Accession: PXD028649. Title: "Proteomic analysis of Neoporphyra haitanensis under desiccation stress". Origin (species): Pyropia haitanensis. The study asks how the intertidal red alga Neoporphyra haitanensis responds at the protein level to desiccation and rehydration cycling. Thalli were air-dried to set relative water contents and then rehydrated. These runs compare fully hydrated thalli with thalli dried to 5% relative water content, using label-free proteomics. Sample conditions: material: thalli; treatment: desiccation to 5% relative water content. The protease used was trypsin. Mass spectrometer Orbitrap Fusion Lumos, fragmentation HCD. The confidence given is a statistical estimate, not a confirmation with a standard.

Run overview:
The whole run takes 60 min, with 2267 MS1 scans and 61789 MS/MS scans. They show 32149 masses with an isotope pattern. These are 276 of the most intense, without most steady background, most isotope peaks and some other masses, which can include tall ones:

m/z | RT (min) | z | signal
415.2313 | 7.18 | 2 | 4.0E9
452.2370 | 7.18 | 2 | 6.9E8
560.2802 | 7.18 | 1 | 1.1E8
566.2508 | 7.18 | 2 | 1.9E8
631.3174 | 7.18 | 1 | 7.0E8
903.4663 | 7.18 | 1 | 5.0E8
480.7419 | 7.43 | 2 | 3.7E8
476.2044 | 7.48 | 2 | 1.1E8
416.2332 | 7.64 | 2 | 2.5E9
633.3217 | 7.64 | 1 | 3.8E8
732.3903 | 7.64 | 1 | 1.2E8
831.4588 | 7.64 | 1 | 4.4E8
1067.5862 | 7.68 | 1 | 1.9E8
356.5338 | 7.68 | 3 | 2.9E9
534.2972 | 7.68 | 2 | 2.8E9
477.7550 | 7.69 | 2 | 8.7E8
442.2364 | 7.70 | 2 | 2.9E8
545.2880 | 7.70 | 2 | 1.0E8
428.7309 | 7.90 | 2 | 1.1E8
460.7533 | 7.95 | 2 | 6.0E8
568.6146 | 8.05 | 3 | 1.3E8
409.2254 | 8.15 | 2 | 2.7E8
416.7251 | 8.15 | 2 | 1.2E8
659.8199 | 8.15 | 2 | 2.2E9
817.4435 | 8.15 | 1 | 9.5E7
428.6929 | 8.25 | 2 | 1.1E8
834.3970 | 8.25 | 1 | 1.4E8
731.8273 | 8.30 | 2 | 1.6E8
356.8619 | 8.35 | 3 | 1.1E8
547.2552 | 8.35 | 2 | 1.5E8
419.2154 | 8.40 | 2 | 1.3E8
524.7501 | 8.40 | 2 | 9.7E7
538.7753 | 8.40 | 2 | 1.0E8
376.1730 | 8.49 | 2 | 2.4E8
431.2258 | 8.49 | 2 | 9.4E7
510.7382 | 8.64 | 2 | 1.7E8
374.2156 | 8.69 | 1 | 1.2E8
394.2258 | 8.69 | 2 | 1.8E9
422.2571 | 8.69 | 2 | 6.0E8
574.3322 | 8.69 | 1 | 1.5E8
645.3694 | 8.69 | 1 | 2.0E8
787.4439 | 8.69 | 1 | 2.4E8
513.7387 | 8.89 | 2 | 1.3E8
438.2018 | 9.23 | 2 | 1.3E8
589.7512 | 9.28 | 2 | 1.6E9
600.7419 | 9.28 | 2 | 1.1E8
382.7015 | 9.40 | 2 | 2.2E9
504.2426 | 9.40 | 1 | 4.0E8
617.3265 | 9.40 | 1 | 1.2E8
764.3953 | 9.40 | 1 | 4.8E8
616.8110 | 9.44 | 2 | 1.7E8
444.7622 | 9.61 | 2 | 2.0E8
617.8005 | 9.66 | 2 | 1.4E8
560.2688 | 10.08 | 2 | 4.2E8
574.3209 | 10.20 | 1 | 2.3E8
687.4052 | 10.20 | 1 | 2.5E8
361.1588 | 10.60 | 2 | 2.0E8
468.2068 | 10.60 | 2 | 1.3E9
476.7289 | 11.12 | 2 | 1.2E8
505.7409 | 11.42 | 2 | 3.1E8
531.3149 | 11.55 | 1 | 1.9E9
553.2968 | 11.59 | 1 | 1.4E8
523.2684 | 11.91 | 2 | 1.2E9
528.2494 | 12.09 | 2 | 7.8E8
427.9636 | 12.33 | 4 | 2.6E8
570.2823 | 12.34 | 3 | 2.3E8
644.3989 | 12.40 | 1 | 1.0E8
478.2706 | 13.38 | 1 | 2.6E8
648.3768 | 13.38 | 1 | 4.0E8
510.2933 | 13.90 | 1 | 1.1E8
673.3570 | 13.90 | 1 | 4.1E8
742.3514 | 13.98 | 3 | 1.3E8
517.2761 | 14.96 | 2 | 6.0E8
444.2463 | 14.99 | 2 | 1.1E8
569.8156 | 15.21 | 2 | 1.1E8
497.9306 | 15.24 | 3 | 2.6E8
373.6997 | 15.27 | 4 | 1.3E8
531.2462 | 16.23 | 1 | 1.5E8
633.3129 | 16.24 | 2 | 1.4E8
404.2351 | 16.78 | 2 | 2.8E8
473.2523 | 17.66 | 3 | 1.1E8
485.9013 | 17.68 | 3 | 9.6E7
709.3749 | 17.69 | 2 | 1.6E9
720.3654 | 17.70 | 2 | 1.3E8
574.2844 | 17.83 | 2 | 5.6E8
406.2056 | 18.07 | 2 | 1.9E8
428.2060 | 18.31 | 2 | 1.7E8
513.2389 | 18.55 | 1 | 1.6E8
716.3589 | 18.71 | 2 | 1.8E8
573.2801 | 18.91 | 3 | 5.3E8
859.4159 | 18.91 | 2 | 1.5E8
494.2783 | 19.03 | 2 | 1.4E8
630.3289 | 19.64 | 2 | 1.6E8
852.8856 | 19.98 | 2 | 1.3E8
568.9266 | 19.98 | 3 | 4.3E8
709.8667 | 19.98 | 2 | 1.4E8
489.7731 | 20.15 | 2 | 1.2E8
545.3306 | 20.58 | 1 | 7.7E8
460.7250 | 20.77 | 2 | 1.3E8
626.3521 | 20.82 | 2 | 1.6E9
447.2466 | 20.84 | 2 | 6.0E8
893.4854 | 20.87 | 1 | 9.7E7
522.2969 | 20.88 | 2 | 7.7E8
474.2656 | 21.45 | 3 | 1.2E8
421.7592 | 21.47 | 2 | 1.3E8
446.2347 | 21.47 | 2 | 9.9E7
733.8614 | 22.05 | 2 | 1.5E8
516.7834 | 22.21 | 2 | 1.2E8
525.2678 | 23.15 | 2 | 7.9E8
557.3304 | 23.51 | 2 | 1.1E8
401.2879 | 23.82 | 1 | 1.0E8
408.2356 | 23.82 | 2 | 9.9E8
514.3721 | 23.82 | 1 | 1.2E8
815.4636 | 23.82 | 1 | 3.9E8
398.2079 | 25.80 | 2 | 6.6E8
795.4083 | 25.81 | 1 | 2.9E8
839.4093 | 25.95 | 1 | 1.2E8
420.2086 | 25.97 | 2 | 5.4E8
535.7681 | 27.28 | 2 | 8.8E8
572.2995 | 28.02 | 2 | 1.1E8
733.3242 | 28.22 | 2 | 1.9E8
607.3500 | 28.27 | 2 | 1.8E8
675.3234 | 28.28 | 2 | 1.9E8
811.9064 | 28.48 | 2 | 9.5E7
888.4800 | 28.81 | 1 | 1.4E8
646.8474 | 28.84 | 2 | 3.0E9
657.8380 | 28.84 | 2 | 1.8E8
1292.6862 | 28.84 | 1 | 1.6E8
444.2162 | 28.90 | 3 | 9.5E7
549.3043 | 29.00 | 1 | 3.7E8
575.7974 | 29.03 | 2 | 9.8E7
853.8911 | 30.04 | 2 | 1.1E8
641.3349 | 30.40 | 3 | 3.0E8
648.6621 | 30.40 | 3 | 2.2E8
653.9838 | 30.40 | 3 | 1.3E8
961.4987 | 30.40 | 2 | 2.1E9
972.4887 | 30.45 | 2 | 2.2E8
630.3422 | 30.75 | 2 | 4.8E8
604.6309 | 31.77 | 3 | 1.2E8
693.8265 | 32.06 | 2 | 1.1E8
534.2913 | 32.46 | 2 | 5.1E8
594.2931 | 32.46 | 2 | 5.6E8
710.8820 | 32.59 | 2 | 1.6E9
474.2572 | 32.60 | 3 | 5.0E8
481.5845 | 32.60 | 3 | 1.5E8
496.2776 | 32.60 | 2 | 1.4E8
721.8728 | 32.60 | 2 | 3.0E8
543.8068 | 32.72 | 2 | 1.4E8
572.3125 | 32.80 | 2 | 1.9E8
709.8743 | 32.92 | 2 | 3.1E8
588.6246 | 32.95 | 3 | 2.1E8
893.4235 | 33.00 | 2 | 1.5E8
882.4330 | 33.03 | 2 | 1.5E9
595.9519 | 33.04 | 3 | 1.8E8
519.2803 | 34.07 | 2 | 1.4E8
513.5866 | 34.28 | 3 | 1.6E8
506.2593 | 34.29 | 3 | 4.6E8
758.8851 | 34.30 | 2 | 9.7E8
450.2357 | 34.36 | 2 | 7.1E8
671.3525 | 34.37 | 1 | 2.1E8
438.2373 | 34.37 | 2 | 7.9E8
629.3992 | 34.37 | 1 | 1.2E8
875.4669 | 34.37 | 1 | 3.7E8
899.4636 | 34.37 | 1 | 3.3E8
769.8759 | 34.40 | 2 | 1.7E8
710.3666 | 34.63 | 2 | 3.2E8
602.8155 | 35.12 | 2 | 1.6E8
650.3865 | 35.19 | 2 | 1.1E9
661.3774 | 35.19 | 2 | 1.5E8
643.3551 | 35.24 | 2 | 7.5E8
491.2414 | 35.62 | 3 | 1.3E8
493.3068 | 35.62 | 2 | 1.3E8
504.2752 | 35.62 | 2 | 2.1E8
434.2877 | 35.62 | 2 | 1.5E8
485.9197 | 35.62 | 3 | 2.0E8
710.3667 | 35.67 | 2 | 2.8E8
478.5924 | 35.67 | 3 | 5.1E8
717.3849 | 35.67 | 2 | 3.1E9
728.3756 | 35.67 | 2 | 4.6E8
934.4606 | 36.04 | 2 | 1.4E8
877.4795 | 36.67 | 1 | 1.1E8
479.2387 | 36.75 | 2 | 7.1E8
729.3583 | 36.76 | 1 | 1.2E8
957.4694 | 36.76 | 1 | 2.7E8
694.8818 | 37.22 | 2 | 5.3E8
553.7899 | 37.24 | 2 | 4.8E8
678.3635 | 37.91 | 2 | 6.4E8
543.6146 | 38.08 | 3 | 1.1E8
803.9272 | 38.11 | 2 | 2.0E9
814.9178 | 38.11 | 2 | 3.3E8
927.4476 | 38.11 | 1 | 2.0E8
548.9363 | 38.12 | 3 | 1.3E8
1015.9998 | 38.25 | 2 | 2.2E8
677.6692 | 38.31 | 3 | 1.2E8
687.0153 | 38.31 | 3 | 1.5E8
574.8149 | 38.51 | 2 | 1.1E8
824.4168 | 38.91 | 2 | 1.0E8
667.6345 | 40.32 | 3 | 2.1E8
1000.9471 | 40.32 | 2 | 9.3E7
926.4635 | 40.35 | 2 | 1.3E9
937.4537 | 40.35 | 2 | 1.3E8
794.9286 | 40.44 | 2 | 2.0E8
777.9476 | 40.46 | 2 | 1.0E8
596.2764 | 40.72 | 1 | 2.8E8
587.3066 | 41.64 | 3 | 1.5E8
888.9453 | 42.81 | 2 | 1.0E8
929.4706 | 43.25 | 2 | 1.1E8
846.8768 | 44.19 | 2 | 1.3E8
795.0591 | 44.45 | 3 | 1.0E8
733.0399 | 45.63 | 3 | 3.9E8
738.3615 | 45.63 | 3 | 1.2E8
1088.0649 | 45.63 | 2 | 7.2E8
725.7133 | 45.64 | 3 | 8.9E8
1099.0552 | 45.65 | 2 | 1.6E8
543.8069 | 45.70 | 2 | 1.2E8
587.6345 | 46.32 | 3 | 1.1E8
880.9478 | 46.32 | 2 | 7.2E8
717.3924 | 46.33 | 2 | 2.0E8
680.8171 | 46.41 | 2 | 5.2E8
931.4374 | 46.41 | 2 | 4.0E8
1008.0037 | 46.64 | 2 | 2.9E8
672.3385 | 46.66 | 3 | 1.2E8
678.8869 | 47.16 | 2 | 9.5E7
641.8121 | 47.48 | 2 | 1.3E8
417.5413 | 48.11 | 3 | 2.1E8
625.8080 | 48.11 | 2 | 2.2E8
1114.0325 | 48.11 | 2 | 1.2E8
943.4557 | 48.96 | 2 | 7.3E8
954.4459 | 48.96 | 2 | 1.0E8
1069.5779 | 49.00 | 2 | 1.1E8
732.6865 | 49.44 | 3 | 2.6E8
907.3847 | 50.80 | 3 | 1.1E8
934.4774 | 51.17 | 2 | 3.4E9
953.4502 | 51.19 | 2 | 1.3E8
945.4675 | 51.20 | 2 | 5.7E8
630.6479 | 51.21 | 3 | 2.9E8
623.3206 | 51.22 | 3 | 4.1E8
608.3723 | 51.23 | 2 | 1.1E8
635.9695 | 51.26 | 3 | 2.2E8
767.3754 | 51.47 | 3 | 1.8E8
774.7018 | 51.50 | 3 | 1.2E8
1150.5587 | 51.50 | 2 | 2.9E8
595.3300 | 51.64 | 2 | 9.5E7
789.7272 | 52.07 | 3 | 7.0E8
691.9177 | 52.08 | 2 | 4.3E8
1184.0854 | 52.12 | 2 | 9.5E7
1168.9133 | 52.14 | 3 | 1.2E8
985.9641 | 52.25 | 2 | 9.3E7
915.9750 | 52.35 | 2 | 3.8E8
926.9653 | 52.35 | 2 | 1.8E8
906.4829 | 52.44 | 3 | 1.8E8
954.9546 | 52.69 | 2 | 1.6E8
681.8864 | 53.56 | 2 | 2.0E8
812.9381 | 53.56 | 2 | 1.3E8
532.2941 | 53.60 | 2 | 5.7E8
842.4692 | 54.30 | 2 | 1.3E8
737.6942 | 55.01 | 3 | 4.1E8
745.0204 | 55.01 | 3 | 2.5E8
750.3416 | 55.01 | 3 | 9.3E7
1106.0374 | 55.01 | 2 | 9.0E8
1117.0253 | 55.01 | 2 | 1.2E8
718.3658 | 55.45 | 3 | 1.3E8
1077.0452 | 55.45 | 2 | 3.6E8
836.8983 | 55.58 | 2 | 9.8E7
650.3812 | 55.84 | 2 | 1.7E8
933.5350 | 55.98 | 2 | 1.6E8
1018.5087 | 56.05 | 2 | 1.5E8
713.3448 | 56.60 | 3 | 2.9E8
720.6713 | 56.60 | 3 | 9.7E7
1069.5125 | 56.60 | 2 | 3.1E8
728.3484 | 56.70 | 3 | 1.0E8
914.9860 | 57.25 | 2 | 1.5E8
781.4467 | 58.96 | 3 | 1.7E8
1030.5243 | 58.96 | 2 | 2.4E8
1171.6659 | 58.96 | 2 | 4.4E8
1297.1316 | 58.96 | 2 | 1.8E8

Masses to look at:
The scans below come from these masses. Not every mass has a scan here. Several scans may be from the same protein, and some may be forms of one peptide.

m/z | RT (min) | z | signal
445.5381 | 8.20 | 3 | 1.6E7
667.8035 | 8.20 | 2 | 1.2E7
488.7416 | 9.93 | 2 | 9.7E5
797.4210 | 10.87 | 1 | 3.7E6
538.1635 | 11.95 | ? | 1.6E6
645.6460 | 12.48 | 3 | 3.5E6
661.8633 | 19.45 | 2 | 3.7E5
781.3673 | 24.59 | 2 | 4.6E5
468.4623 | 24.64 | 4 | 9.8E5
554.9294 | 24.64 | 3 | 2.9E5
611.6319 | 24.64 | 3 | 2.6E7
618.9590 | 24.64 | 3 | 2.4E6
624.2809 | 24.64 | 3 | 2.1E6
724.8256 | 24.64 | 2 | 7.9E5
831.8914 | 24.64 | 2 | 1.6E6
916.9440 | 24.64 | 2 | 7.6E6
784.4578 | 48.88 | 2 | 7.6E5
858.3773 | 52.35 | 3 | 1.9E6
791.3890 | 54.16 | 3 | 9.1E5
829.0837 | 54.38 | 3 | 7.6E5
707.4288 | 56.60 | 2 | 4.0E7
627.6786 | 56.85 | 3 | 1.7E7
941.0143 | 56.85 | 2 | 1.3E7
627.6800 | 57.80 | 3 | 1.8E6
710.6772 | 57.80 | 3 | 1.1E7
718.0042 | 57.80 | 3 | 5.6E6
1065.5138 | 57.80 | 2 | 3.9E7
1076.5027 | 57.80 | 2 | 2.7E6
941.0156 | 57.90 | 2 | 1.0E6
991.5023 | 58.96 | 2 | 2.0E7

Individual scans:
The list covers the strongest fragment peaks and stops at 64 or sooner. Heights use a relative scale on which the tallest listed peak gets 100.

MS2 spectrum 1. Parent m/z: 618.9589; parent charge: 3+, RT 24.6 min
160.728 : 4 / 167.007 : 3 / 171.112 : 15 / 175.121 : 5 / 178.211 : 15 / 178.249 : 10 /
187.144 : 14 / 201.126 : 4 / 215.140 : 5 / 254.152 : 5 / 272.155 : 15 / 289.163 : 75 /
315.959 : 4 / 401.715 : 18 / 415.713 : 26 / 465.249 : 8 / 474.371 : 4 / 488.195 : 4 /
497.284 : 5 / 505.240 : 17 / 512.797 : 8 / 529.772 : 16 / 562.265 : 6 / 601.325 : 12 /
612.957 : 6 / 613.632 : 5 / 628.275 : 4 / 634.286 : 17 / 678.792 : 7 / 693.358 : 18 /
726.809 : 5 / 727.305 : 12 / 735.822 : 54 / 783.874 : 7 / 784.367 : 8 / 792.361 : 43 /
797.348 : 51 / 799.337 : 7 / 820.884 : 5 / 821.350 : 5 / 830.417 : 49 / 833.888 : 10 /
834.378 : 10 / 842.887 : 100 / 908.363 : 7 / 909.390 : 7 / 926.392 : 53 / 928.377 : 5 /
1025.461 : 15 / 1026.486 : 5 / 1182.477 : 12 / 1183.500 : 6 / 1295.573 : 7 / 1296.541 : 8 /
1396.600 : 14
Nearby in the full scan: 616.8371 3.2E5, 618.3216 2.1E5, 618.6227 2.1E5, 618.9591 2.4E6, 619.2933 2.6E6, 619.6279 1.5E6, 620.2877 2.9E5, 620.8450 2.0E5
Fragment annotation: no ion series assigned
Plausible peptides: not identified

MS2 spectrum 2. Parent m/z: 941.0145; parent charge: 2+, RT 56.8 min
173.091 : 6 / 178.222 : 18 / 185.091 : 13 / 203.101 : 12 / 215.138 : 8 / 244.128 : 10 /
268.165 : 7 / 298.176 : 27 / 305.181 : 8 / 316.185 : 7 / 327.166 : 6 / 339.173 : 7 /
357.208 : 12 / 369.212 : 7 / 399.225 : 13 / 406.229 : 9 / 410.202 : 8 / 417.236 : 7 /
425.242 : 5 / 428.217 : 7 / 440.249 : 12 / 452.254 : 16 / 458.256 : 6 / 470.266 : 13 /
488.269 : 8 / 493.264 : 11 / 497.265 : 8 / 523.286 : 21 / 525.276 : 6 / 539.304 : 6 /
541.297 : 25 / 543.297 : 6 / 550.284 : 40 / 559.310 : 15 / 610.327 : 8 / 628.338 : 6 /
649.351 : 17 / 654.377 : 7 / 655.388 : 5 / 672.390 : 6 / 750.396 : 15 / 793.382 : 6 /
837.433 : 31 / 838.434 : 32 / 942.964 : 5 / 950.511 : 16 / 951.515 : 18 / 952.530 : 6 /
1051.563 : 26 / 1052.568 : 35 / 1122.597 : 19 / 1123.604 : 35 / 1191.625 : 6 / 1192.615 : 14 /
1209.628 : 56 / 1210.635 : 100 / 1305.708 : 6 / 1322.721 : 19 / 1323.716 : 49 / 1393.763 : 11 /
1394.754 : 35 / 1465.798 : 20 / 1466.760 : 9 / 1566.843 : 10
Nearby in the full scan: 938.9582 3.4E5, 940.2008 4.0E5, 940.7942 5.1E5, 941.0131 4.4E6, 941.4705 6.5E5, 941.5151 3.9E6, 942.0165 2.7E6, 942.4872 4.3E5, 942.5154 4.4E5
Fragment annotation: 305.181 y3 | 406.229 y4 | 493.264 y5 | 550.284 y6 | 649.351 y7 | 750.396 y8 | 837.433 y9 | 950.511 y10 | 1051.563 y11 | 1122.597 y12 | 1209.628 y13 | 1322.721 y14 | 1393.763 y15 | 203.101 b2 | 316.185 b3 | 417.236 b4 | 488.269 b5 | 559.310 b6 | 672.390 b7 | 1191.625 y13-H2O | 1192.615 y13-NH3 | 1305.708 y14-NH3 | 185.091 b2-H2O | 298.176 b3-H2O | 399.225 b4-H2O | 470.266 b5-H2O | 541.297 b6-H2O | 654.377 b7-H2O | 173.091 TA internal | 215.138 TL internal | 244.128 TAA internal | 838.434 y9 isotope | 951.515 y10 isotope
Plausible peptides: {"TTLTAAISATLSTVGSTSAK": "99%"}

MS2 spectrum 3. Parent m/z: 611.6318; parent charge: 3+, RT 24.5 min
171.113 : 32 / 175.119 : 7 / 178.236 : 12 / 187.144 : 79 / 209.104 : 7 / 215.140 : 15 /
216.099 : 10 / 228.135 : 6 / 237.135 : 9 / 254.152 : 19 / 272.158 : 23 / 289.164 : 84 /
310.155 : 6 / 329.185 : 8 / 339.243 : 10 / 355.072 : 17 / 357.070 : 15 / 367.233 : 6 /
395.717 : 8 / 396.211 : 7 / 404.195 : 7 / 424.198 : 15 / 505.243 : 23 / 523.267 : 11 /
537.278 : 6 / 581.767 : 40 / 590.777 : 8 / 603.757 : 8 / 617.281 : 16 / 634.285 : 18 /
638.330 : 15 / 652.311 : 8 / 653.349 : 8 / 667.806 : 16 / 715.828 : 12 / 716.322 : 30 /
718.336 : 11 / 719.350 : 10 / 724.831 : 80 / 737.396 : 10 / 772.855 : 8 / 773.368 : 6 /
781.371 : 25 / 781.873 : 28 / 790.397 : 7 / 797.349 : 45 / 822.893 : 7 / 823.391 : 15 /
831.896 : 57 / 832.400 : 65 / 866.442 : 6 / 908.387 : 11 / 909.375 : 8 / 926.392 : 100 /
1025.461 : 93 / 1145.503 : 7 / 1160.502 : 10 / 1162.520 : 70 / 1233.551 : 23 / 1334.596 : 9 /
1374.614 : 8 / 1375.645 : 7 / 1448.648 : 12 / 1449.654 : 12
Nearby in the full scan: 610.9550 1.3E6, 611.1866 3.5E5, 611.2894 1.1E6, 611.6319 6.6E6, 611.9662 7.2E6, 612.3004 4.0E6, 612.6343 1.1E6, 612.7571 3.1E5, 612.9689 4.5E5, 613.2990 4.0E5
Fragment annotation: 175.119 y1 | 289.164 y2 | 404.195 y3 | 505.243 y4 | 634.285 y5 | 797.349 y6 | 926.392 y7 | 1025.461 y8 | 1162.520 y9 | 581.767 y9++ | 1233.551 y10 | 617.281 y10++ | 1334.596 y11 | 667.806 y11++ | 1448.648 y12 | 724.831 y12++ | 781.371 y13++ | 831.896 y14++ | 171.113 b2 | 272.158 b3 | 772.855 b14++ | 908.387 y7-H2O | 909.375 y7-NH3 | 1145.503 y9-NH3 | 715.828 y12-H2O++ | 716.322 y12-NH3++ | 822.893 y14-H2O++ | 823.391 y14-NH3++ | 254.152 b3-H2O | 367.233 b4-H2O | 395.717 b8-H2O++ | 396.211 b8-NH3++ | 187.144 IT-CO internal | 209.104 AH internal | 215.140 IT internal | 216.099 NT internal | 228.135 IN internal | 237.135 HV internal | 310.155 TAH internal | 329.185 TIN internal | 424.198 NTAH internal | 781.873 y13++ isotope | 832.400 y14++ isotope | 1449.654 y12 isotope
Plausible peptides: {"GITINTAHVEYETDNR": "99%"}

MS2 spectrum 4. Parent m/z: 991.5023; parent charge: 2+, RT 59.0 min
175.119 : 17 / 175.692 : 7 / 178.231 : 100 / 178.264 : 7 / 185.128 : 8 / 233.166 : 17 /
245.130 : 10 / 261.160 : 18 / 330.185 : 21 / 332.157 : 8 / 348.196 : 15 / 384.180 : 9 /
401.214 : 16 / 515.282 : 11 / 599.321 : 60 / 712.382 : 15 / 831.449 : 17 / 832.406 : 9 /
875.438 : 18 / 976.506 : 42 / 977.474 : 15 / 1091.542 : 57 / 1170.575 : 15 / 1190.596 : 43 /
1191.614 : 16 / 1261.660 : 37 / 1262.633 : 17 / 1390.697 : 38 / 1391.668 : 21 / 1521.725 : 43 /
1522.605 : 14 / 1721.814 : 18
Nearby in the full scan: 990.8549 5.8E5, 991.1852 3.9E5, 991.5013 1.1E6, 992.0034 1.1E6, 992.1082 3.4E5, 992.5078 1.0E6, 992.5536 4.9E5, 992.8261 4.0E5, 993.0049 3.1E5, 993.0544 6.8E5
Fragment annotation: 175.119 y1 | 401.214 y3 | 599.321 y5 | 976.506 y8 | 1091.542 y9 | 1190.596 y10 | 1261.660 y11 | 1390.697 y12 | 1521.725 y13 | 1721.814 y15 | 261.160 b2 | 348.196 b3 | 384.180 y3-NH3 | 330.185 b3-H2O | 233.166 a2 | 245.130 LM internal
Plausible peptides: {"IFSLMEAVDTYIPTPER": "99%"}

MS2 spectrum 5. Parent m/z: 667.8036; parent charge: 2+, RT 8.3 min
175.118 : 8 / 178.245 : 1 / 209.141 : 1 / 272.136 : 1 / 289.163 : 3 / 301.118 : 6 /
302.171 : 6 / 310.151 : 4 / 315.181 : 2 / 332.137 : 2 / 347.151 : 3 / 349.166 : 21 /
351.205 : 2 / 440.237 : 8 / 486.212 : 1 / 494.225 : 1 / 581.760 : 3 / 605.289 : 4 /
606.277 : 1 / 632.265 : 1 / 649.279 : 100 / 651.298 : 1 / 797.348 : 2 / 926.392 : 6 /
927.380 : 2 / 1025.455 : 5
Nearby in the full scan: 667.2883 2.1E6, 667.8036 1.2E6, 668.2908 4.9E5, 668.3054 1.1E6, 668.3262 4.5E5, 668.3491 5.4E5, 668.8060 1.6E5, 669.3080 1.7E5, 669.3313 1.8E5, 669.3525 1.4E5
Relative to scan 3, this peptide measures about 498.28 Da lighter. The peaks in common include scan 3's y1, y2, y6, y7, y8 and y9++.
Fragment annotation: 175.118 y1 | 289.163 y2 | 797.348 y6 | 926.392 y7 | 1025.455 y8 | 581.760 y9++ | 310.151 b3 | 272.136 y2-NH3
Plausible peptides: {"TAHVEYETDNR": "99%"}

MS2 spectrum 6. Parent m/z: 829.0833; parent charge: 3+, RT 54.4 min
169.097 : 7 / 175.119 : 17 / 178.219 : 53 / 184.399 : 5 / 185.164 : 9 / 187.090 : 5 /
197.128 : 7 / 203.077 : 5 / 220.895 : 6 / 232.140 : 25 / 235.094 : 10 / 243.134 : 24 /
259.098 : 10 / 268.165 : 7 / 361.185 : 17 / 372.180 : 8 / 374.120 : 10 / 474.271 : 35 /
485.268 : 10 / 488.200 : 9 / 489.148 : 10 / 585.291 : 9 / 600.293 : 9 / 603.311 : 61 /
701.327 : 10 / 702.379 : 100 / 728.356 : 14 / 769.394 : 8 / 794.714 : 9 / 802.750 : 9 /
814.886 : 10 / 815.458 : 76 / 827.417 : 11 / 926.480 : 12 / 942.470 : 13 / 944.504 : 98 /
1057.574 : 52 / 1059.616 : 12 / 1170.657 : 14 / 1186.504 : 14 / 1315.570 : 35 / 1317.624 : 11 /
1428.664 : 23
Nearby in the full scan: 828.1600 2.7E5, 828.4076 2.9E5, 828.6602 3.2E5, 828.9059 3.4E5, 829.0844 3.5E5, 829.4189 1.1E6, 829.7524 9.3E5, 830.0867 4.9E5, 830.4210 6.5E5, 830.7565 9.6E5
Fragment annotation: 175.119 y1 | 232.140 y2 | 361.185 y3 | 474.271 y4 | 603.311 y5 | 702.379 y6 | 815.458 y7 | 944.504 y8 | 1057.574 y9 | 1170.657 y10 | 485.268 b4 | 600.293 b5 | 728.356 b6 | 827.417 b7 | 942.470 b8 | 1186.504 b10 | 1315.570 b11 | 1428.664 b12 | 585.291 y5-H2O | 926.480 y8-H2O | 243.134 EL internal | 374.120 DEE internal | 489.148 DDEE internal
Plausible peptides: {"LNKEDQVDDEELLELVELEGR": "99%"}

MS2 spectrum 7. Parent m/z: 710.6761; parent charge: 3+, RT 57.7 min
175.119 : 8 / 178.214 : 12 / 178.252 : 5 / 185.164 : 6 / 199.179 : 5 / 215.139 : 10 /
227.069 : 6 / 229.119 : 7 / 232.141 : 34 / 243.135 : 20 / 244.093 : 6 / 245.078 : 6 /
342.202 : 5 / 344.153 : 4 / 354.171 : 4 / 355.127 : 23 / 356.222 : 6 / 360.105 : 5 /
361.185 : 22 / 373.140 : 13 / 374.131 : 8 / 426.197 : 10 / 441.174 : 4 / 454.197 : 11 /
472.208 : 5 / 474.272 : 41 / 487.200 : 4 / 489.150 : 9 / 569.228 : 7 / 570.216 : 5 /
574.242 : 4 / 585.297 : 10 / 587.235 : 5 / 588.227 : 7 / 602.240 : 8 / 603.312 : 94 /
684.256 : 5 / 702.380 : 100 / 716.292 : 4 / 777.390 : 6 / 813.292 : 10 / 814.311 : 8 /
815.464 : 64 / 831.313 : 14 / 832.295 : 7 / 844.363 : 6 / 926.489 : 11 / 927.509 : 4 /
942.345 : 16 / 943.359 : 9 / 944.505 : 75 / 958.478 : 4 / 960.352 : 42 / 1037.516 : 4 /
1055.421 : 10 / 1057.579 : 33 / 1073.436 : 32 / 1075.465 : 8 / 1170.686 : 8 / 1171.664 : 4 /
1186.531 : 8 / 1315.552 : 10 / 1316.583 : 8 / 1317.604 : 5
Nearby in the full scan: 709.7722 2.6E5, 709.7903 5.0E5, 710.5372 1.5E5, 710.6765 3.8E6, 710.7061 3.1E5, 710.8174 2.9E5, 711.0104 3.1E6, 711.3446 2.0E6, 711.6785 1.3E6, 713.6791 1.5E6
Against scan 6, this peptide measures about 355.22 Da lighter. Recurring here: scan 6's y2, y3, y4, y5, y6, y7, y8 and y9. Shifted by that mass: scan 6's b5 to 245.078 (b2 here), b6 to 373.140 (b3 here), b8 to 587.235 (b5 here), b11 to 960.352 (b8 here), b12 to 1073.436 (b9 here).
Fragment annotation: 175.119 y1 | 232.141 y2 | 361.185 y3 | 474.272 y4 | 603.312 y5 | 702.380 y6 | 815.464 y7 | 944.505 y8 | 1057.579 y9 | 1170.686 y10 | 245.078 b2 | 373.140 b3 | 472.208 b4 | 587.235 b5 | 831.313 b7 | 960.352 b8 | 1073.436 b9 | 1186.531 b10 | 1315.552 b11 | 344.153 y3-NH3 | 585.297 y5-H2O | 926.489 y8-H2O | 227.069 b2-H2O | 355.127 b3-H2O | 454.197 b4-H2O | 569.228 b5-H2O | 570.216 b5-NH3 | 684.256 b6-H2O | 813.292 b7-H2O | 942.345 b8-H2O | 1055.421 b9-H2O | 215.139 EL-CO internal | 229.119 VE internal | 243.135 EL internal | 244.093 DQ internal | 342.202 ELV internal | 356.222 ELL internal | 360.105 DDE internal | 489.150 DDEE internal
Plausible peptides: {"EDQVDDEELLELVELEGR": "99%"}

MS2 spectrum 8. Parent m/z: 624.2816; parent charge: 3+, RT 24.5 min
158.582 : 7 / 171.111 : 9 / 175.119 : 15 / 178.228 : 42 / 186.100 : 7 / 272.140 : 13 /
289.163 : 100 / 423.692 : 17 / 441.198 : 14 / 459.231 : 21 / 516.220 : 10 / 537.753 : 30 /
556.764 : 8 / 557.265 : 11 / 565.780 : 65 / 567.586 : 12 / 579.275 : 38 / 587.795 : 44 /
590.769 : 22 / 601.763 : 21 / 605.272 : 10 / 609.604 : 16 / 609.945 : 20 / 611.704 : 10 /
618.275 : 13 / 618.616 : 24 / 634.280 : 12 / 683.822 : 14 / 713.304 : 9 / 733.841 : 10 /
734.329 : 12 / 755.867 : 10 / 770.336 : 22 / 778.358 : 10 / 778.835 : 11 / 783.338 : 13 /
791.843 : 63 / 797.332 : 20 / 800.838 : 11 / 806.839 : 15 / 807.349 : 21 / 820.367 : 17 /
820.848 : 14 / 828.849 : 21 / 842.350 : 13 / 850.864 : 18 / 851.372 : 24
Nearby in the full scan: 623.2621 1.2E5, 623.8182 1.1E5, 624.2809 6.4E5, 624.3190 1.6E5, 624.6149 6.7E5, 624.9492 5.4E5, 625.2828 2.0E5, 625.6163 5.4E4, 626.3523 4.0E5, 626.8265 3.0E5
Fragment annotation: 175.119 y1 | 289.163 y2 | 634.280 y5 | 797.332 y6 | 850.864 y14++ | 605.272 y15+++ | 171.111 b2 | 537.753 b10++ | 734.329 b13++ | 791.843 b14++ | 272.140 y2-NH3 | 842.350 y14-NH3++ | 783.338 b14-NH3++ | 618.275 precursor-H2O+++ | 618.616 precursor-NH3+++ | 851.372 y14++ isotope
Plausible peptides: {"GITINTAHVEYETDNR with a calcium ion in place of two protons (+37.947 Da); the site is not settled": "40%", "something unlisted": "60%"}

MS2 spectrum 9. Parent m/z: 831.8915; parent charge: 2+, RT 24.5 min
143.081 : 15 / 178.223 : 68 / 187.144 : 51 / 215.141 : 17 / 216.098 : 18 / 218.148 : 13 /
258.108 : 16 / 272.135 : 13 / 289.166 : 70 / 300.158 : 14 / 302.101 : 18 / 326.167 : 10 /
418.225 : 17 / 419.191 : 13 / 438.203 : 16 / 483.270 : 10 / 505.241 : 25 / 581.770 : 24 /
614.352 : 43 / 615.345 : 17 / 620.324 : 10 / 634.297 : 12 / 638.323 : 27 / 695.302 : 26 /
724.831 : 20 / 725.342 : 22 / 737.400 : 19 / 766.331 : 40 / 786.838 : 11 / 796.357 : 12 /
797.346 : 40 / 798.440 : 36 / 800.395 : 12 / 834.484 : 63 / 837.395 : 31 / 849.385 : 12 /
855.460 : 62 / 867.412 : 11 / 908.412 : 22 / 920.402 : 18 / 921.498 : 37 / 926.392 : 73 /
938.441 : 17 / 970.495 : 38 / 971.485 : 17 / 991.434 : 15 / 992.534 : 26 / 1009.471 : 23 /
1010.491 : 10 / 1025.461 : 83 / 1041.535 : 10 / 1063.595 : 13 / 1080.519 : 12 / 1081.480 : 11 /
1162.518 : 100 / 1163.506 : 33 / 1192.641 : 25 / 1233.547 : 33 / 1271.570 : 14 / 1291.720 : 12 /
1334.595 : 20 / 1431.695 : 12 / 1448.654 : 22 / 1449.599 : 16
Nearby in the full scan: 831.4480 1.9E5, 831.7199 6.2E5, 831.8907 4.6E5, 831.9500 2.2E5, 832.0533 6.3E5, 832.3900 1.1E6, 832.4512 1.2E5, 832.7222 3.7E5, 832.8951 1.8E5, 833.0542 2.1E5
Against scan 3, this peptide measures about 170.11 Da lighter. Shared peaks include that scan's y7, y8, y9, y9++, y10, y11, y12 and y12++.
Fragment annotation: 289.166 y2 | 505.241 y4 | 634.297 y5 | 797.346 y6 | 926.392 y7 | 1025.461 y8 | 1162.518 y9 | 581.770 y9++ | 1233.547 y10 | 1334.595 y11 | 1448.654 y12 | 724.831 y12++ | 215.141 b2 | 638.323 b6 | 737.400 b7 | 272.135 y2-NH3 | 620.324 b6-H2O | 187.144 a2
Plausible peptides: {"TINTAHVEYETDNR": "99%"}

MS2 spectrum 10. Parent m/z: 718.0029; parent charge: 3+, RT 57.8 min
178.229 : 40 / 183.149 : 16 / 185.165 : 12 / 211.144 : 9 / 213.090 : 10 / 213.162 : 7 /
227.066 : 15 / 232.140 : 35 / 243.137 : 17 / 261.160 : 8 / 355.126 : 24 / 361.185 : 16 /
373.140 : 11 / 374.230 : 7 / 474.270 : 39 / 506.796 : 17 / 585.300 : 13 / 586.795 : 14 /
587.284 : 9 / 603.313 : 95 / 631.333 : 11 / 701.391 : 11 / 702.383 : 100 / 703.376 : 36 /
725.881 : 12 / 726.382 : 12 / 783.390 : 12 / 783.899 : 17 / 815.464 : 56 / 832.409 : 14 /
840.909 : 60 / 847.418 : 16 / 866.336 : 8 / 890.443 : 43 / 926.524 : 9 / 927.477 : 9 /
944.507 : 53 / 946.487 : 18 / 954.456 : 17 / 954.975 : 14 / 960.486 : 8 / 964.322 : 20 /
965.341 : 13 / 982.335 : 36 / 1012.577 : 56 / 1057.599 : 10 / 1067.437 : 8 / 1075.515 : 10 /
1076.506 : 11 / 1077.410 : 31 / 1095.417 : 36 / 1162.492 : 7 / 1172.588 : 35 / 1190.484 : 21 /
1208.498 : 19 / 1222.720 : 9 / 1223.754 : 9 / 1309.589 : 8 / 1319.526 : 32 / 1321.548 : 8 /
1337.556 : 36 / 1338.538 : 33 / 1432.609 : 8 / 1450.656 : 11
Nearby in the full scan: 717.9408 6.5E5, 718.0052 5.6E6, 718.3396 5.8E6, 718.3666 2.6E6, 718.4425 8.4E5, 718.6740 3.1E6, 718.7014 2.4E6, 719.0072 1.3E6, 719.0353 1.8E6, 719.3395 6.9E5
Against scan 7, the neutral mass is about 21.98 Da heavier. Shared peaks include scan 7's y2, y3, y4, y5, y6, y7, y8 and y9. Moved by the same mass: scan 7's b8 to 982.335, b9 to 1095.417, b10 to 1208.498, b11 to 1337.556.
Fragment annotation: 232.140 y2 | 361.185 y3 | 474.270 y4 | 603.313 y5 | 702.383 y6 | 815.464 y7 | 944.507 y8 | 1057.599 y9 | 725.881 y12++ | 783.390 y13++ | 840.909 y14++ | 890.443 y15++ | 954.456 y16++ | 373.140 b3 | 982.335 b8 | 1095.417 b9 | 1208.498 b10 | 1337.556 b11 | 1450.656 b12 | 585.300 y5-H2O | 927.477 y8-NH3 | 227.066 b2-H2O | 355.126 b3-H2O | 964.322 b8-H2O | 1077.410 b9-H2O | 1190.484 b10-H2O | 1319.526 b11-H2O | 1432.609 b12-H2O | 1076.506 precursor++ | 185.165 LV-CO internal | 213.162 LV internal | 243.137 EL internal | 726.382 y12++ isotope | 783.899 y13++ isotope
Plausible peptides: {"EDQVDDEELLELVELEGR, carrying a sodium ion in place of a proton (+21.982 Da) at an undetermined site": "90%"}

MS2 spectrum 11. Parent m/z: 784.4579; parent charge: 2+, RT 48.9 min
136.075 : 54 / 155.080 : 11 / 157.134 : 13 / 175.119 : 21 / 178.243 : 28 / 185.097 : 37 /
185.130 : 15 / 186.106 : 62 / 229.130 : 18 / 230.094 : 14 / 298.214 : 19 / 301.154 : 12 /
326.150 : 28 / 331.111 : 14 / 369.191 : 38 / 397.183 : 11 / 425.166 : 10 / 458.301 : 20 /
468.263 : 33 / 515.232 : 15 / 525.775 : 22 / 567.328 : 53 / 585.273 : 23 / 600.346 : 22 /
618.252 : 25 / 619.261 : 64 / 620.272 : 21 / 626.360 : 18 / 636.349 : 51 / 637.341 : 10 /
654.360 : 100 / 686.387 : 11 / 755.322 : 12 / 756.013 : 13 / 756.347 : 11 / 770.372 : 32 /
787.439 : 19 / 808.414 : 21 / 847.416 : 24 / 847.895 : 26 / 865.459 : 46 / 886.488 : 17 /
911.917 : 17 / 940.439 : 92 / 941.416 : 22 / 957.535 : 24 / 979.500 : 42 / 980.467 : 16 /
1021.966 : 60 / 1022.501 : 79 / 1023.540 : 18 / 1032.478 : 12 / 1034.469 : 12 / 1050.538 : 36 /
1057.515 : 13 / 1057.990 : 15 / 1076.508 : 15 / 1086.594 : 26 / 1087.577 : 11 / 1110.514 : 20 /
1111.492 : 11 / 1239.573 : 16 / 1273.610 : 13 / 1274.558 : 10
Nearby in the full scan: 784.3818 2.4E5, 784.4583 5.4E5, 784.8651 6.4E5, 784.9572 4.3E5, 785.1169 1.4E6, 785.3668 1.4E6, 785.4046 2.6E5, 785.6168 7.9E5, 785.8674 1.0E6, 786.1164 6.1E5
Fragment annotation: 458.301 y4 | 686.387 y6 | 787.439 y7 | 957.535 y9 | 1086.594 y10 | 600.346 y11++ | 185.130 b2 | 298.214 b3 | 157.134 a2
Plausible peptides: {"ALLALEAVTNNPTIK": "90%"}

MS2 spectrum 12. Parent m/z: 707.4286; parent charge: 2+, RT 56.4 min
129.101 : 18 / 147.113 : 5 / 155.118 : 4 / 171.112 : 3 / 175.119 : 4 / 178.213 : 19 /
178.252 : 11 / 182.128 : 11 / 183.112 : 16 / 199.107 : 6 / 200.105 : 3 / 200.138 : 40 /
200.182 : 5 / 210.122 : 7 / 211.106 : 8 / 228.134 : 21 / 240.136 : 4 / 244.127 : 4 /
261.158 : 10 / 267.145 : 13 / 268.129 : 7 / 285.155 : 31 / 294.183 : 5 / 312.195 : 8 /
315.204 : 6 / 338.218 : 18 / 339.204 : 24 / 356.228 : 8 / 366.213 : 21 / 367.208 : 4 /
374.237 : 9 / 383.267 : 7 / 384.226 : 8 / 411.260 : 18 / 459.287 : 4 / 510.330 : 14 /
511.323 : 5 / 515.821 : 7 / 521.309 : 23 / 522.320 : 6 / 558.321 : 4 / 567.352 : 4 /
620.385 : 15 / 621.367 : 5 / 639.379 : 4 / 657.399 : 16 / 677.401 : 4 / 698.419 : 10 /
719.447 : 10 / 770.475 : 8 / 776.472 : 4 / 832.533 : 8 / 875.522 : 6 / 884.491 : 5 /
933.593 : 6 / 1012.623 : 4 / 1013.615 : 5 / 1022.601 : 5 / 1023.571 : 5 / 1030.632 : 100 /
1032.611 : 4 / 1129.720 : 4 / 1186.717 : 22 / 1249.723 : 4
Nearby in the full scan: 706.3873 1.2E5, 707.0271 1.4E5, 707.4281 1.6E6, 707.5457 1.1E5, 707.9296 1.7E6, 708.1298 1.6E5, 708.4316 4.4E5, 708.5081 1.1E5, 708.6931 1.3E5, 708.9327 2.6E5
Fragment annotation: 147.113 y1 | 261.158 y2 | 374.237 y3 | 521.309 y4 | 620.385 y5 | 719.447 y6 | 832.533 y7 | 933.593 y8 | 1030.632 y9 | 515.821 y9++ | 1129.720 y10 | 1186.717 y11 | 228.134 b2 | 285.155 b3 | 384.226 b4 | 129.101 y1-H2O | 244.127 y2-NH3 | 356.228 y3-H2O | 1012.623 y9-H2O | 1013.615 y9-NH3 | 210.122 b2-H2O | 211.106 b2-NH3 | 267.145 b3-H2O | 268.129 b3-NH3 | 366.213 b4-H2O | 677.401 b7-H2O | 776.472 b8-H2O | 875.522 b9-H2O | 1022.601 b10-H2O | 1023.571 b10-NH3 | 1249.723 b12-H2O | 200.138 a2 | 698.419 precursor-H2O++ | 171.112 PT-CO internal | 199.107 PT internal | 294.183 PTL-H2O internal | 312.195 PTL internal | 411.260 VPTL internal | 510.330 PTLVV internal | 657.399 PTLVVF internal
Plausible peptides: {"QVGVPTLVVFLNK": "99%"}

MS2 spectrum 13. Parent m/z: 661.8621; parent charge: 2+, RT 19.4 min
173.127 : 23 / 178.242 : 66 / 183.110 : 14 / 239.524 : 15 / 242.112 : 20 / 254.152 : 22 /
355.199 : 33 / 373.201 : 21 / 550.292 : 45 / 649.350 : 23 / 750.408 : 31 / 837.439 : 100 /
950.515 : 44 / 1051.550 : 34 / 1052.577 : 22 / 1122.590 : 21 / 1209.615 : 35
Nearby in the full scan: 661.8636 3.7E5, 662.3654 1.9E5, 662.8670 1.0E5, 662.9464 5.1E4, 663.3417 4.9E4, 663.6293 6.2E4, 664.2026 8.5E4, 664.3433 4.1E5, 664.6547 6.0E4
Relative to scan 2, this peptide measures about 558.30 Da lighter. The peaks in common include scan 2's y6, y7, y8, y9, y10, y11, y12 and y13.
Fragment annotation: 550.292 y6 | 649.350 y7 | 750.408 y8 | 837.439 y9 | 950.515 y10 | 1051.550 y11 | 1122.590 y12 | 1209.615 y13 | 373.201 b4 | 183.110 b2-H2O | 254.152 b3-H2O | 355.199 b4-H2O | 173.127 a2
Plausible peptides: {"ISATLSTVGSTSAK": "99%"}

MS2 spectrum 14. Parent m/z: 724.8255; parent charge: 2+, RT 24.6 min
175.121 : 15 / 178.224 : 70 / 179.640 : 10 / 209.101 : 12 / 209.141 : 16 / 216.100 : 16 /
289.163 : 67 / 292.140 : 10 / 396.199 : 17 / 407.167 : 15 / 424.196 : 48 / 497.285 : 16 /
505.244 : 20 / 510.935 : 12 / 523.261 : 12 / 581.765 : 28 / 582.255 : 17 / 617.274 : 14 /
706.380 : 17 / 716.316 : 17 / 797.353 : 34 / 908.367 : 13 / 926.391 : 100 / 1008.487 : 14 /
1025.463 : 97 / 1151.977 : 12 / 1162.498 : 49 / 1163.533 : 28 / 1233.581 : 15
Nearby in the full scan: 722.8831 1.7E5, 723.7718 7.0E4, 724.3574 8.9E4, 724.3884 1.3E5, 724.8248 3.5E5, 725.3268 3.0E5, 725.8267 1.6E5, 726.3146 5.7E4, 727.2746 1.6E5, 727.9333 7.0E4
Against scan 5, the neutral mass is about 114.04 Da heavier. The peaks in common include scan 5's y1, y2, y6, y7, y8 and y9++. Moved by the same mass: scan 5's b3 to 424.196 (b4 here).
Fragment annotation: 175.121 y1 | 289.163 y2 | 505.244 y4 | 797.353 y6 | 926.391 y7 | 1025.463 y8 | 1162.498 y9 | 581.765 y9++ | 1233.581 y10 | 617.274 y10++ | 216.100 b2 | 424.196 b4 | 523.261 b5 | 908.367 y7-H2O | 407.167 b4-NH3 | 396.199 a4 | 716.316 precursor-NH3++
Plausible peptides: {"NTAHVEYETDNR": "99%"}

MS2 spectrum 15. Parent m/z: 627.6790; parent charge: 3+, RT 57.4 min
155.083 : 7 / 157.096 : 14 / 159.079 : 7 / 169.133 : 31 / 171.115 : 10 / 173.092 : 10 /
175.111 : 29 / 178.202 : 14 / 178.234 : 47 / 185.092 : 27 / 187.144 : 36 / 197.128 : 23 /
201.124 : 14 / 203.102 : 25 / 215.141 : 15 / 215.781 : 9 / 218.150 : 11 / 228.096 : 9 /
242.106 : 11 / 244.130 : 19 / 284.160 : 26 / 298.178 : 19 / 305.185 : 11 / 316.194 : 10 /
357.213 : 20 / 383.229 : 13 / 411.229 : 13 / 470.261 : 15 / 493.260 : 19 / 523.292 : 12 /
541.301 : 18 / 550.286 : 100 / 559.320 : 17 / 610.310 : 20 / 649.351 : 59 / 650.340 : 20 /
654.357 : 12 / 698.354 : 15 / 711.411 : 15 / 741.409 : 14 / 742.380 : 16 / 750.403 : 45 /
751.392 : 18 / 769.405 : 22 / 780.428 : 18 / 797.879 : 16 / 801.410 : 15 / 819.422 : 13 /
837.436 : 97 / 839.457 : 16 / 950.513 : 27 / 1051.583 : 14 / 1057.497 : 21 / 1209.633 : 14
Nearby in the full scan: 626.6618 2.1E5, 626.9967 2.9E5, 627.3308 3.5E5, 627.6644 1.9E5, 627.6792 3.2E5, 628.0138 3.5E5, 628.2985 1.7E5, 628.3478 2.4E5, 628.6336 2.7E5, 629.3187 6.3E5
The same neutral mass as scan 2, in a different charge state. Shared peaks include scan 2's y5, y6, y7, y8, y9, y10, y11 and y13.
Fragment annotation: 218.150 y2 | 305.185 y3 | 493.260 y5 | 550.286 y6 | 649.351 y7 | 750.403 y8 | 837.436 y9 | 950.513 y10 | 1051.583 y11 | 1209.633 y13 | 203.102 b2 | 201.124 y2-NH3 | 819.422 y9-H2O | 185.092 b2-H2O | 298.178 b3-H2O | 470.261 b5-H2O | 541.301 b6-H2O | 741.409 b8-H2O | 175.111 a2 | 155.083 TA-H2O internal | 157.096 VG internal | 159.079 SA internal | 173.092 TA internal | 187.144 TL-CO internal | 197.128 TL-H2O internal | 215.141 TL internal | 244.130 TAA internal | 357.213 LTAA internal
Plausible peptides: {"TTLTAAISATLSTVGSTSAK": "99%"}

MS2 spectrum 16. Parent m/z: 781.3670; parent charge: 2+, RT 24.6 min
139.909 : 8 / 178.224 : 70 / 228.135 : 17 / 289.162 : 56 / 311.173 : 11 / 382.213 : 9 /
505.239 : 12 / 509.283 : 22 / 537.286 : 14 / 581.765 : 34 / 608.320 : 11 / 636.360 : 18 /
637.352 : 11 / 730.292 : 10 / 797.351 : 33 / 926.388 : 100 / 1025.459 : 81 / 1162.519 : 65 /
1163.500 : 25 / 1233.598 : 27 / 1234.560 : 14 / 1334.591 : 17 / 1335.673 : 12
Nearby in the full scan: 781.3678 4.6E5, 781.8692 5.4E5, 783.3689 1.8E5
Against scan 9, this peptide measures about 101.05 Da lighter. Shared peaks include that scan's y2, y4, y6, y7, y8, y9, y9++ and y11. Moved by the same mass: that scan's b6 to 537.286 (b5 here), b7 to 636.360 (b6 here).
Fragment annotation: 289.162 y2 | 505.239 y4 | 797.351 y6 | 926.388 y7 | 1025.459 y8 | 1162.519 y9 | 581.765 y9++ | 1334.591 y11 | 228.135 b2 | 537.286 b5 | 636.360 b6 | 311.173 b3-H2O | 382.213 b4-H2O | 509.283 a5
Plausible peptides: {"INTAHVEYETDNR": "99%"}

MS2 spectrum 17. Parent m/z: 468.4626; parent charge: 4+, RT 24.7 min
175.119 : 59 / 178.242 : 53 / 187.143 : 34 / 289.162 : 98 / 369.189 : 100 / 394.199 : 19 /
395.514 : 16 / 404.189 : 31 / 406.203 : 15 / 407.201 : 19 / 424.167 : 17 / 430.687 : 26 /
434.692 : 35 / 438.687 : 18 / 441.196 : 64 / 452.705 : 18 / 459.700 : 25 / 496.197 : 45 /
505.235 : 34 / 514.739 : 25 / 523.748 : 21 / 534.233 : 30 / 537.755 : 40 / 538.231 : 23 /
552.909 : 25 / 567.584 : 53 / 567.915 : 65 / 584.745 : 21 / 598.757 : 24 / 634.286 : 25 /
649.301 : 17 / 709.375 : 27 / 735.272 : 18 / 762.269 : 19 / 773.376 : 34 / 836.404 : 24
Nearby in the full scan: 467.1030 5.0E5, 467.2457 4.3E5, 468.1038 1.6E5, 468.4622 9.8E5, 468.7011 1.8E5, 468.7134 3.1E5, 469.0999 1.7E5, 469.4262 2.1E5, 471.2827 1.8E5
Compared with scan 3, the neutral mass is about 37.95 Da heavier. Shared peaks include that scan's y1, y2, y3, y4 and y5.
Fragment annotation: 175.119 y1 | 289.162 y2 | 404.189 y3 | 505.235 y4 | 634.286 y5 | 496.197 y12+++ | 567.584 y14+++ | 537.755 b10++ | 735.272 y12-NH3++ | 567.915 y14+++ isotope
Plausible peptides: {"GITINTAHVEYETDNR with a calcium ion in place of two protons (+37.947 Da) (unlocalised)": "90%"}

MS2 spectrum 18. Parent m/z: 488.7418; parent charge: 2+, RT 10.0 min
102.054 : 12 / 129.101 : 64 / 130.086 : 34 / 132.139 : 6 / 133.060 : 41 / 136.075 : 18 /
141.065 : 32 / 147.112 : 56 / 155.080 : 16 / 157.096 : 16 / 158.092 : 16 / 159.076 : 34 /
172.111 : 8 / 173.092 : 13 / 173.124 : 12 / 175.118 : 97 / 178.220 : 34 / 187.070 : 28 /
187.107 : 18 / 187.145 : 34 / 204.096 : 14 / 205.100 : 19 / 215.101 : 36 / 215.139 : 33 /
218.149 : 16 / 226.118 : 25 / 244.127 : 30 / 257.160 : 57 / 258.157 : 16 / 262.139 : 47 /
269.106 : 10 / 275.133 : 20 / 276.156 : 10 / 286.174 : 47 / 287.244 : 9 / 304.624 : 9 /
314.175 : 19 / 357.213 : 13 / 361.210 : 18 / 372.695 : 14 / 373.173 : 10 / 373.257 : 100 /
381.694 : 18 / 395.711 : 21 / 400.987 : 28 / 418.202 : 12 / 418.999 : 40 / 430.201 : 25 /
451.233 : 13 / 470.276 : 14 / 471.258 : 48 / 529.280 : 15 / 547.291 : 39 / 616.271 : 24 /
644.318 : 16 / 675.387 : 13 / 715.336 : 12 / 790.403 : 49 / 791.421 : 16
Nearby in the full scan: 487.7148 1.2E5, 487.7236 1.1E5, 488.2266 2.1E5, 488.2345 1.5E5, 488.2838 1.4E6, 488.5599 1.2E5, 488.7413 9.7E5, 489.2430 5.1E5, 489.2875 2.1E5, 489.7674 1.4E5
Fragment annotation: 147.112 y1 | 262.139 y2 | 361.210 y3 | 547.291 y4 | 675.387 y5 | 790.403 y6 | 395.711 y6++ | 187.070 b2 | 430.201 b4 | 616.271 b5 | 715.336 b6 | 129.101 y1-H2O | 130.086 y1-NH3 | 244.127 y2-H2O | 529.280 y4-H2O | 451.233 y7-H2O++ | 159.076 a2 | 373.173 EDK internal | 102.054 imm. E
Plausible peptides: {"GEDKWVDK": "99%"}

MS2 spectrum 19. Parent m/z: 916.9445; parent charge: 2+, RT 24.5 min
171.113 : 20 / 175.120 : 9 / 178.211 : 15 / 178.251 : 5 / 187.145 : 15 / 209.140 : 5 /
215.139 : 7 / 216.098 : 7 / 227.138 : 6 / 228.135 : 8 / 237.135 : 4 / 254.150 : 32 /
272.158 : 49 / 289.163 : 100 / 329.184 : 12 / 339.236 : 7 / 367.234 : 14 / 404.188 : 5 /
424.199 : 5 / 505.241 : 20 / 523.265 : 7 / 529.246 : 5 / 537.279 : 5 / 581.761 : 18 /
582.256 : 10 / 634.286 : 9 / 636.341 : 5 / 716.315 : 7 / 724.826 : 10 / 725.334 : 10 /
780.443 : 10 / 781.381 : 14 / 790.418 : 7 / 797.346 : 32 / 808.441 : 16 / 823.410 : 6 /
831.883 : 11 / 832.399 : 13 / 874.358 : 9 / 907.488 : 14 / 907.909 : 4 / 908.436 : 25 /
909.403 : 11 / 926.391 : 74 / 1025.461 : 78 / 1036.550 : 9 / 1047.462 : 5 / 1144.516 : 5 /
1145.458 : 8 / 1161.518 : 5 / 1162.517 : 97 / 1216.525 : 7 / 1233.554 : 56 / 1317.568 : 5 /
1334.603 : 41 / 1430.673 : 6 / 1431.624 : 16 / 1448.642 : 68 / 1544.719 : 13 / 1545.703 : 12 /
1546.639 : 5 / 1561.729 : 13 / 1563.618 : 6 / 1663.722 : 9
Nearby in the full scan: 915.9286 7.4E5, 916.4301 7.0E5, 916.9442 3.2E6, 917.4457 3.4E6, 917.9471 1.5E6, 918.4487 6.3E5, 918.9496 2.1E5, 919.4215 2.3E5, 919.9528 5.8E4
Same neutral mass as scan 3, at another charge and at about the same time. The peaks in common include that scan's y8, y9, y9++, y10, y11, y12, y12++ and y14++.
Fragment annotation: 175.120 y1 | 289.163 y2 | 404.188 y3 | 505.241 y4 | 634.286 y5 | 797.346 y6 | 926.391 y7 | 1025.461 y8 | 1162.517 y9 | 581.761 y9++ | 1233.554 y10 | 1334.603 y11 | 1448.642 y12 | 724.826 y12++ | 1561.729 y13 | 831.883 y14++ | 171.113 b2 | 272.158 b3 | 808.441 b8 | 907.488 b9 | 1036.550 b10 | 1544.719 b14 | 1144.516 y9-H2O | 1216.525 y10-NH3 | 1317.568 y11-NH3 | 1431.624 y12-NH3 | 716.315 y12-NH3++ | 254.150 b3-H2O | 367.234 b4-H2O | 790.418 b8-H2O | 780.443 a8 | 908.436 precursor-NH3++ | 187.145 IT-CO internal | 209.140 HV-CO internal | 215.139 IT internal | 216.098 NT internal | 228.135 IN internal | 237.135 HV internal | 329.184 TIN internal | 424.199 NTAH internal | 529.246 HVEY internal
Plausible peptides: {"GITINTAHVEYETDNR": "99%"}

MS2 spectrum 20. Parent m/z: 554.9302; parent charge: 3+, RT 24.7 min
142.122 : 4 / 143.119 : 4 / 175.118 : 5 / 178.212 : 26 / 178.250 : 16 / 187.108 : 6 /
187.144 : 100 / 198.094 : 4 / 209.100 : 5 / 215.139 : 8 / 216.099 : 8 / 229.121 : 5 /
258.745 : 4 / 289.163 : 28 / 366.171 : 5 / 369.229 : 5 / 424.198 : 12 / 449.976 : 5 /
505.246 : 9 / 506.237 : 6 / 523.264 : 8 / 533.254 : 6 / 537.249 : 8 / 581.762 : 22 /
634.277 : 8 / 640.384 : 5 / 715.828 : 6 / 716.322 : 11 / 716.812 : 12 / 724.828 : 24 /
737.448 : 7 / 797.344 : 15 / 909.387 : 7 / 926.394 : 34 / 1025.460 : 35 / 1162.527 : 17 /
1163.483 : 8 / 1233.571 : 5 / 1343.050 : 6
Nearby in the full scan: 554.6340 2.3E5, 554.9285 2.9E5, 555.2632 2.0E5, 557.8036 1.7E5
The same neutral mass as scan 9, in a different charge state and at about the same time. Shared peaks include that scan's y4, y6, y7, y8, y9, y9++, y10 and y12++.
Fragment annotation: 175.118 y1 | 289.163 y2 | 505.246 y4 | 634.277 y5 | 797.344 y6 | 926.394 y7 | 1025.460 y8 | 1162.527 y9 | 581.762 y9++ | 1233.571 y10 | 724.828 y12++ | 215.139 b2 | 715.828 y12-H2O++ | 716.322 y12-NH3++ | 187.144 a2 | 216.099 NT internal | 229.121 VE internal | 424.198 NTAH internal
Plausible peptides: {"TINTAHVEYETDNR": "99%"}

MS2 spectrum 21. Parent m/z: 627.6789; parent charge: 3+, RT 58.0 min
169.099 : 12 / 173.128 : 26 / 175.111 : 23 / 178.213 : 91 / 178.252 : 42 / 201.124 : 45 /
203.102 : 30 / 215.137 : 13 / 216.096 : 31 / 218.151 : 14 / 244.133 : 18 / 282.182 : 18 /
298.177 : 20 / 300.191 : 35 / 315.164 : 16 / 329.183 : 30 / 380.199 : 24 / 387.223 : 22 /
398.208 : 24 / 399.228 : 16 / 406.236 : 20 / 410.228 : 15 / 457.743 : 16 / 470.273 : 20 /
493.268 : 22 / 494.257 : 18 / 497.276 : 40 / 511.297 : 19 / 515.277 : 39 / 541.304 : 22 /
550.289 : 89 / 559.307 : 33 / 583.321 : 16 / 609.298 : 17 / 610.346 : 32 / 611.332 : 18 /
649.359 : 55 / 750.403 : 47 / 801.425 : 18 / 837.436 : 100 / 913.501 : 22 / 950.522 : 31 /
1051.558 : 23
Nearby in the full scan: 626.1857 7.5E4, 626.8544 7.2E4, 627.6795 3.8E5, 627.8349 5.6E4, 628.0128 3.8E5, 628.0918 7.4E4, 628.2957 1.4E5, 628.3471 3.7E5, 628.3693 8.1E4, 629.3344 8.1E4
The same precursor as scan 15. Shared peaks include scan 15's b2, y2, y5, y6, y7, y8, y9 and y10.
Fragment annotation: 218.151 y2 | 406.236 y4 | 493.268 y5 | 550.289 y6 | 649.359 y7 | 750.403 y8 | 837.436 y9 | 950.522 y10 | 1051.558 y11 | 203.102 b2 | 559.307 b6 | 201.124 y2-NH3 | 298.177 b3-H2O | 399.228 b4-H2O | 470.273 b5-H2O | 541.304 b6-H2O | 913.501 b10-H2O | 175.111 a2 | 244.133 TAA internal | 387.223 TLTA internal
Plausible peptides: {"TTLTAAISATLSTVGSTSAK": "99%"}

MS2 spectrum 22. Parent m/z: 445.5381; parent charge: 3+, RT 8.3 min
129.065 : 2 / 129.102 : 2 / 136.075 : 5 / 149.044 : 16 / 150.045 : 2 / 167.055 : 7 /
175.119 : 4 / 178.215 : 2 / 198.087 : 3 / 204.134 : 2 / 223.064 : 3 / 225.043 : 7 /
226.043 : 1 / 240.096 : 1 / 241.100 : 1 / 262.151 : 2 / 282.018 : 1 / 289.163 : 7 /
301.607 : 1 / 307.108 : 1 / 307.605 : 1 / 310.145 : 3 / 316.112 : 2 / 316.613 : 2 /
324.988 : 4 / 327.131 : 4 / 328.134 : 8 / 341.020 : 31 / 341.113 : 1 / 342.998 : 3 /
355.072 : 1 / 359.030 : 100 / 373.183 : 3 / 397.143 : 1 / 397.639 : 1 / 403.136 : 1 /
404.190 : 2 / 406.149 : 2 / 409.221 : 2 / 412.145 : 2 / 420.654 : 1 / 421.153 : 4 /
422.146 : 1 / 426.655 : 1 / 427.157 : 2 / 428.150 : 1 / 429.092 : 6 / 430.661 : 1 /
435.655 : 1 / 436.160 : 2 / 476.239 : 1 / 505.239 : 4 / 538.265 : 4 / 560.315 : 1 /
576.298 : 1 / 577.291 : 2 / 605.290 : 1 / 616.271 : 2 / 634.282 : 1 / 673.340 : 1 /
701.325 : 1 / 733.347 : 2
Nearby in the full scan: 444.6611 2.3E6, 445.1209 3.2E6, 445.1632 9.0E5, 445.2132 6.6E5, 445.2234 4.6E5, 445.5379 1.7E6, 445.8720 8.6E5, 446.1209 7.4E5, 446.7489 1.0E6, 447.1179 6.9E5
Relative to scan 14, this peptide measures about 114.04 Da lighter. Recurring here: that scan's y1, y2 and y4. Shifted by that mass: scan 14's b5 to 409.221 (b4 here).
Fragment annotation: 175.119 y1 | 289.163 y2 | 404.190 y3 | 505.239 y4 | 634.282 y5 | 409.221 b4 | 538.265 b5 | 701.325 b6 | 616.271 y5-H2O | 136.075 imm. Y
Plausible peptides: {"TAHVEYETDNR": "90%"}

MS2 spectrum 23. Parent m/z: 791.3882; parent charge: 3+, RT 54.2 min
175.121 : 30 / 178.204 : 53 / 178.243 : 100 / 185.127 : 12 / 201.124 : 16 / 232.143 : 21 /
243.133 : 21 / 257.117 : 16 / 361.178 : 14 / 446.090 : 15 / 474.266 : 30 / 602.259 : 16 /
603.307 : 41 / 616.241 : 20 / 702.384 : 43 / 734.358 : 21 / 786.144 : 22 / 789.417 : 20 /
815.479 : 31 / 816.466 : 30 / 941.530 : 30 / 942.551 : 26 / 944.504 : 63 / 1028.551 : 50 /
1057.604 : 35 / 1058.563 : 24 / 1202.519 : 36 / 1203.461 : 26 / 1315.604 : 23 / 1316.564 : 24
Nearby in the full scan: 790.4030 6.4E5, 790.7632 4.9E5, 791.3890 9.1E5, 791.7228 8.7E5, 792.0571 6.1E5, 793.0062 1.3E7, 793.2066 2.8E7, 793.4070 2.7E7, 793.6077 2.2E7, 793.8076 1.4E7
Relative to scan 6, this peptide measures about 113.09 Da lighter. The peaks in common include scan 6's y1, y2, y3, y4, y5, y6 and y8.
Fragment annotation: 175.121 y1 | 232.143 y2 | 361.178 y3 | 474.266 y4 | 603.307 y5 | 702.384 y6 | 944.504 y8 | 1057.604 y9
Plausible peptides: {"NKEDQVDDEELLELVELEGR": "90%"}

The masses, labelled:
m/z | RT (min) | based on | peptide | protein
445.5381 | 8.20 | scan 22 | TAHVEYETDNR | tufA
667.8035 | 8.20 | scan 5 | TAHVEYETDNR | tufA
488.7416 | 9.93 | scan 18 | GEDKWVDK | tufA
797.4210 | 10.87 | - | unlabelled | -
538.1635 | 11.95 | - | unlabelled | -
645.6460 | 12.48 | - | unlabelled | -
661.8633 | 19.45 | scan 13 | ISATLSTVGSTSAK | a variant or close relative of tufA
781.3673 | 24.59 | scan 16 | INTAHVEYETDNR | tufA
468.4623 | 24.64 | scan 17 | GITINTAHVEYETDNR with a calcium ion in place of two protons (+37.947 Da); the site is not settled | tufA
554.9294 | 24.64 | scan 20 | TINTAHVEYETDNR | tufA
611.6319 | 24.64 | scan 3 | GITINTAHVEYETDNR | tufA
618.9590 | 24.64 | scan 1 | unlabelled | -
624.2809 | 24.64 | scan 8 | GITINTAHVEYETDNR with a calcium ion in place of two protons (+37.947 Da) (unlocalised) (only a guess) | tufA, if the peptide is right
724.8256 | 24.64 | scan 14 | NTAHVEYETDNR | tufA
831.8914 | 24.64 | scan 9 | TINTAHVEYETDNR | tufA
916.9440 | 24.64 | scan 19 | GITINTAHVEYETDNR | tufA
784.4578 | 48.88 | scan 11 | ALLALEAVTNNPTIK | a variant or close relative of tufA
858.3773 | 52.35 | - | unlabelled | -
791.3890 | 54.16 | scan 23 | NKEDQVDDEELLELVELEGR | tufA
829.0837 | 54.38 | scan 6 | LNKEDQVDDEELLELVELEGR | tufA
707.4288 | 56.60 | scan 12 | QVGVPTLVVFLNK | tufA
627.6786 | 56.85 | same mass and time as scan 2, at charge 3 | TTLTAAISATLSTVGSTSAK | a variant or close relative of tufA
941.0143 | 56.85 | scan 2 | TTLTAAISATLSTVGSTSAK | a variant or close relative of tufA
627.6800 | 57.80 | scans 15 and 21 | TTLTAAISATLSTVGSTSAK | a variant or close relative of tufA
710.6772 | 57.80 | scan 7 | EDQVDDEELLELVELEGR | tufA
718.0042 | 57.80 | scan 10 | EDQVDDEELLELVELEGR and a sodium ion in place of a proton (+21.982 Da), position not fixed by the fragments | tufA
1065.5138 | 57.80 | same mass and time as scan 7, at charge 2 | EDQVDDEELLELVELEGR | tufA
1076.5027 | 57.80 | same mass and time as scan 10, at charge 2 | EDQVDDEELLELVELEGR with a sodium ion in place of a proton (+21.982 Da) (unlocalised) | tufA
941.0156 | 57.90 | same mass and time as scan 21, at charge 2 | TTLTAAISATLSTVGSTSAK | a variant or close relative of tufA
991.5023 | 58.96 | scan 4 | IFSLMEAVDTYIPTPER | tufA

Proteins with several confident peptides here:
- Scans 2, 3, 4, 5, 6, 7, 9, 10, 11, 12, 13, 14, 15, 16, 17, 18, 19, 20, 21, 22 and 23: 14 peptides of Elongation factor Tu, chloroplastic (tufA, Q1XDK1, Pyropia yezoensis) or of its close relatives. Scan 8 may belong here too.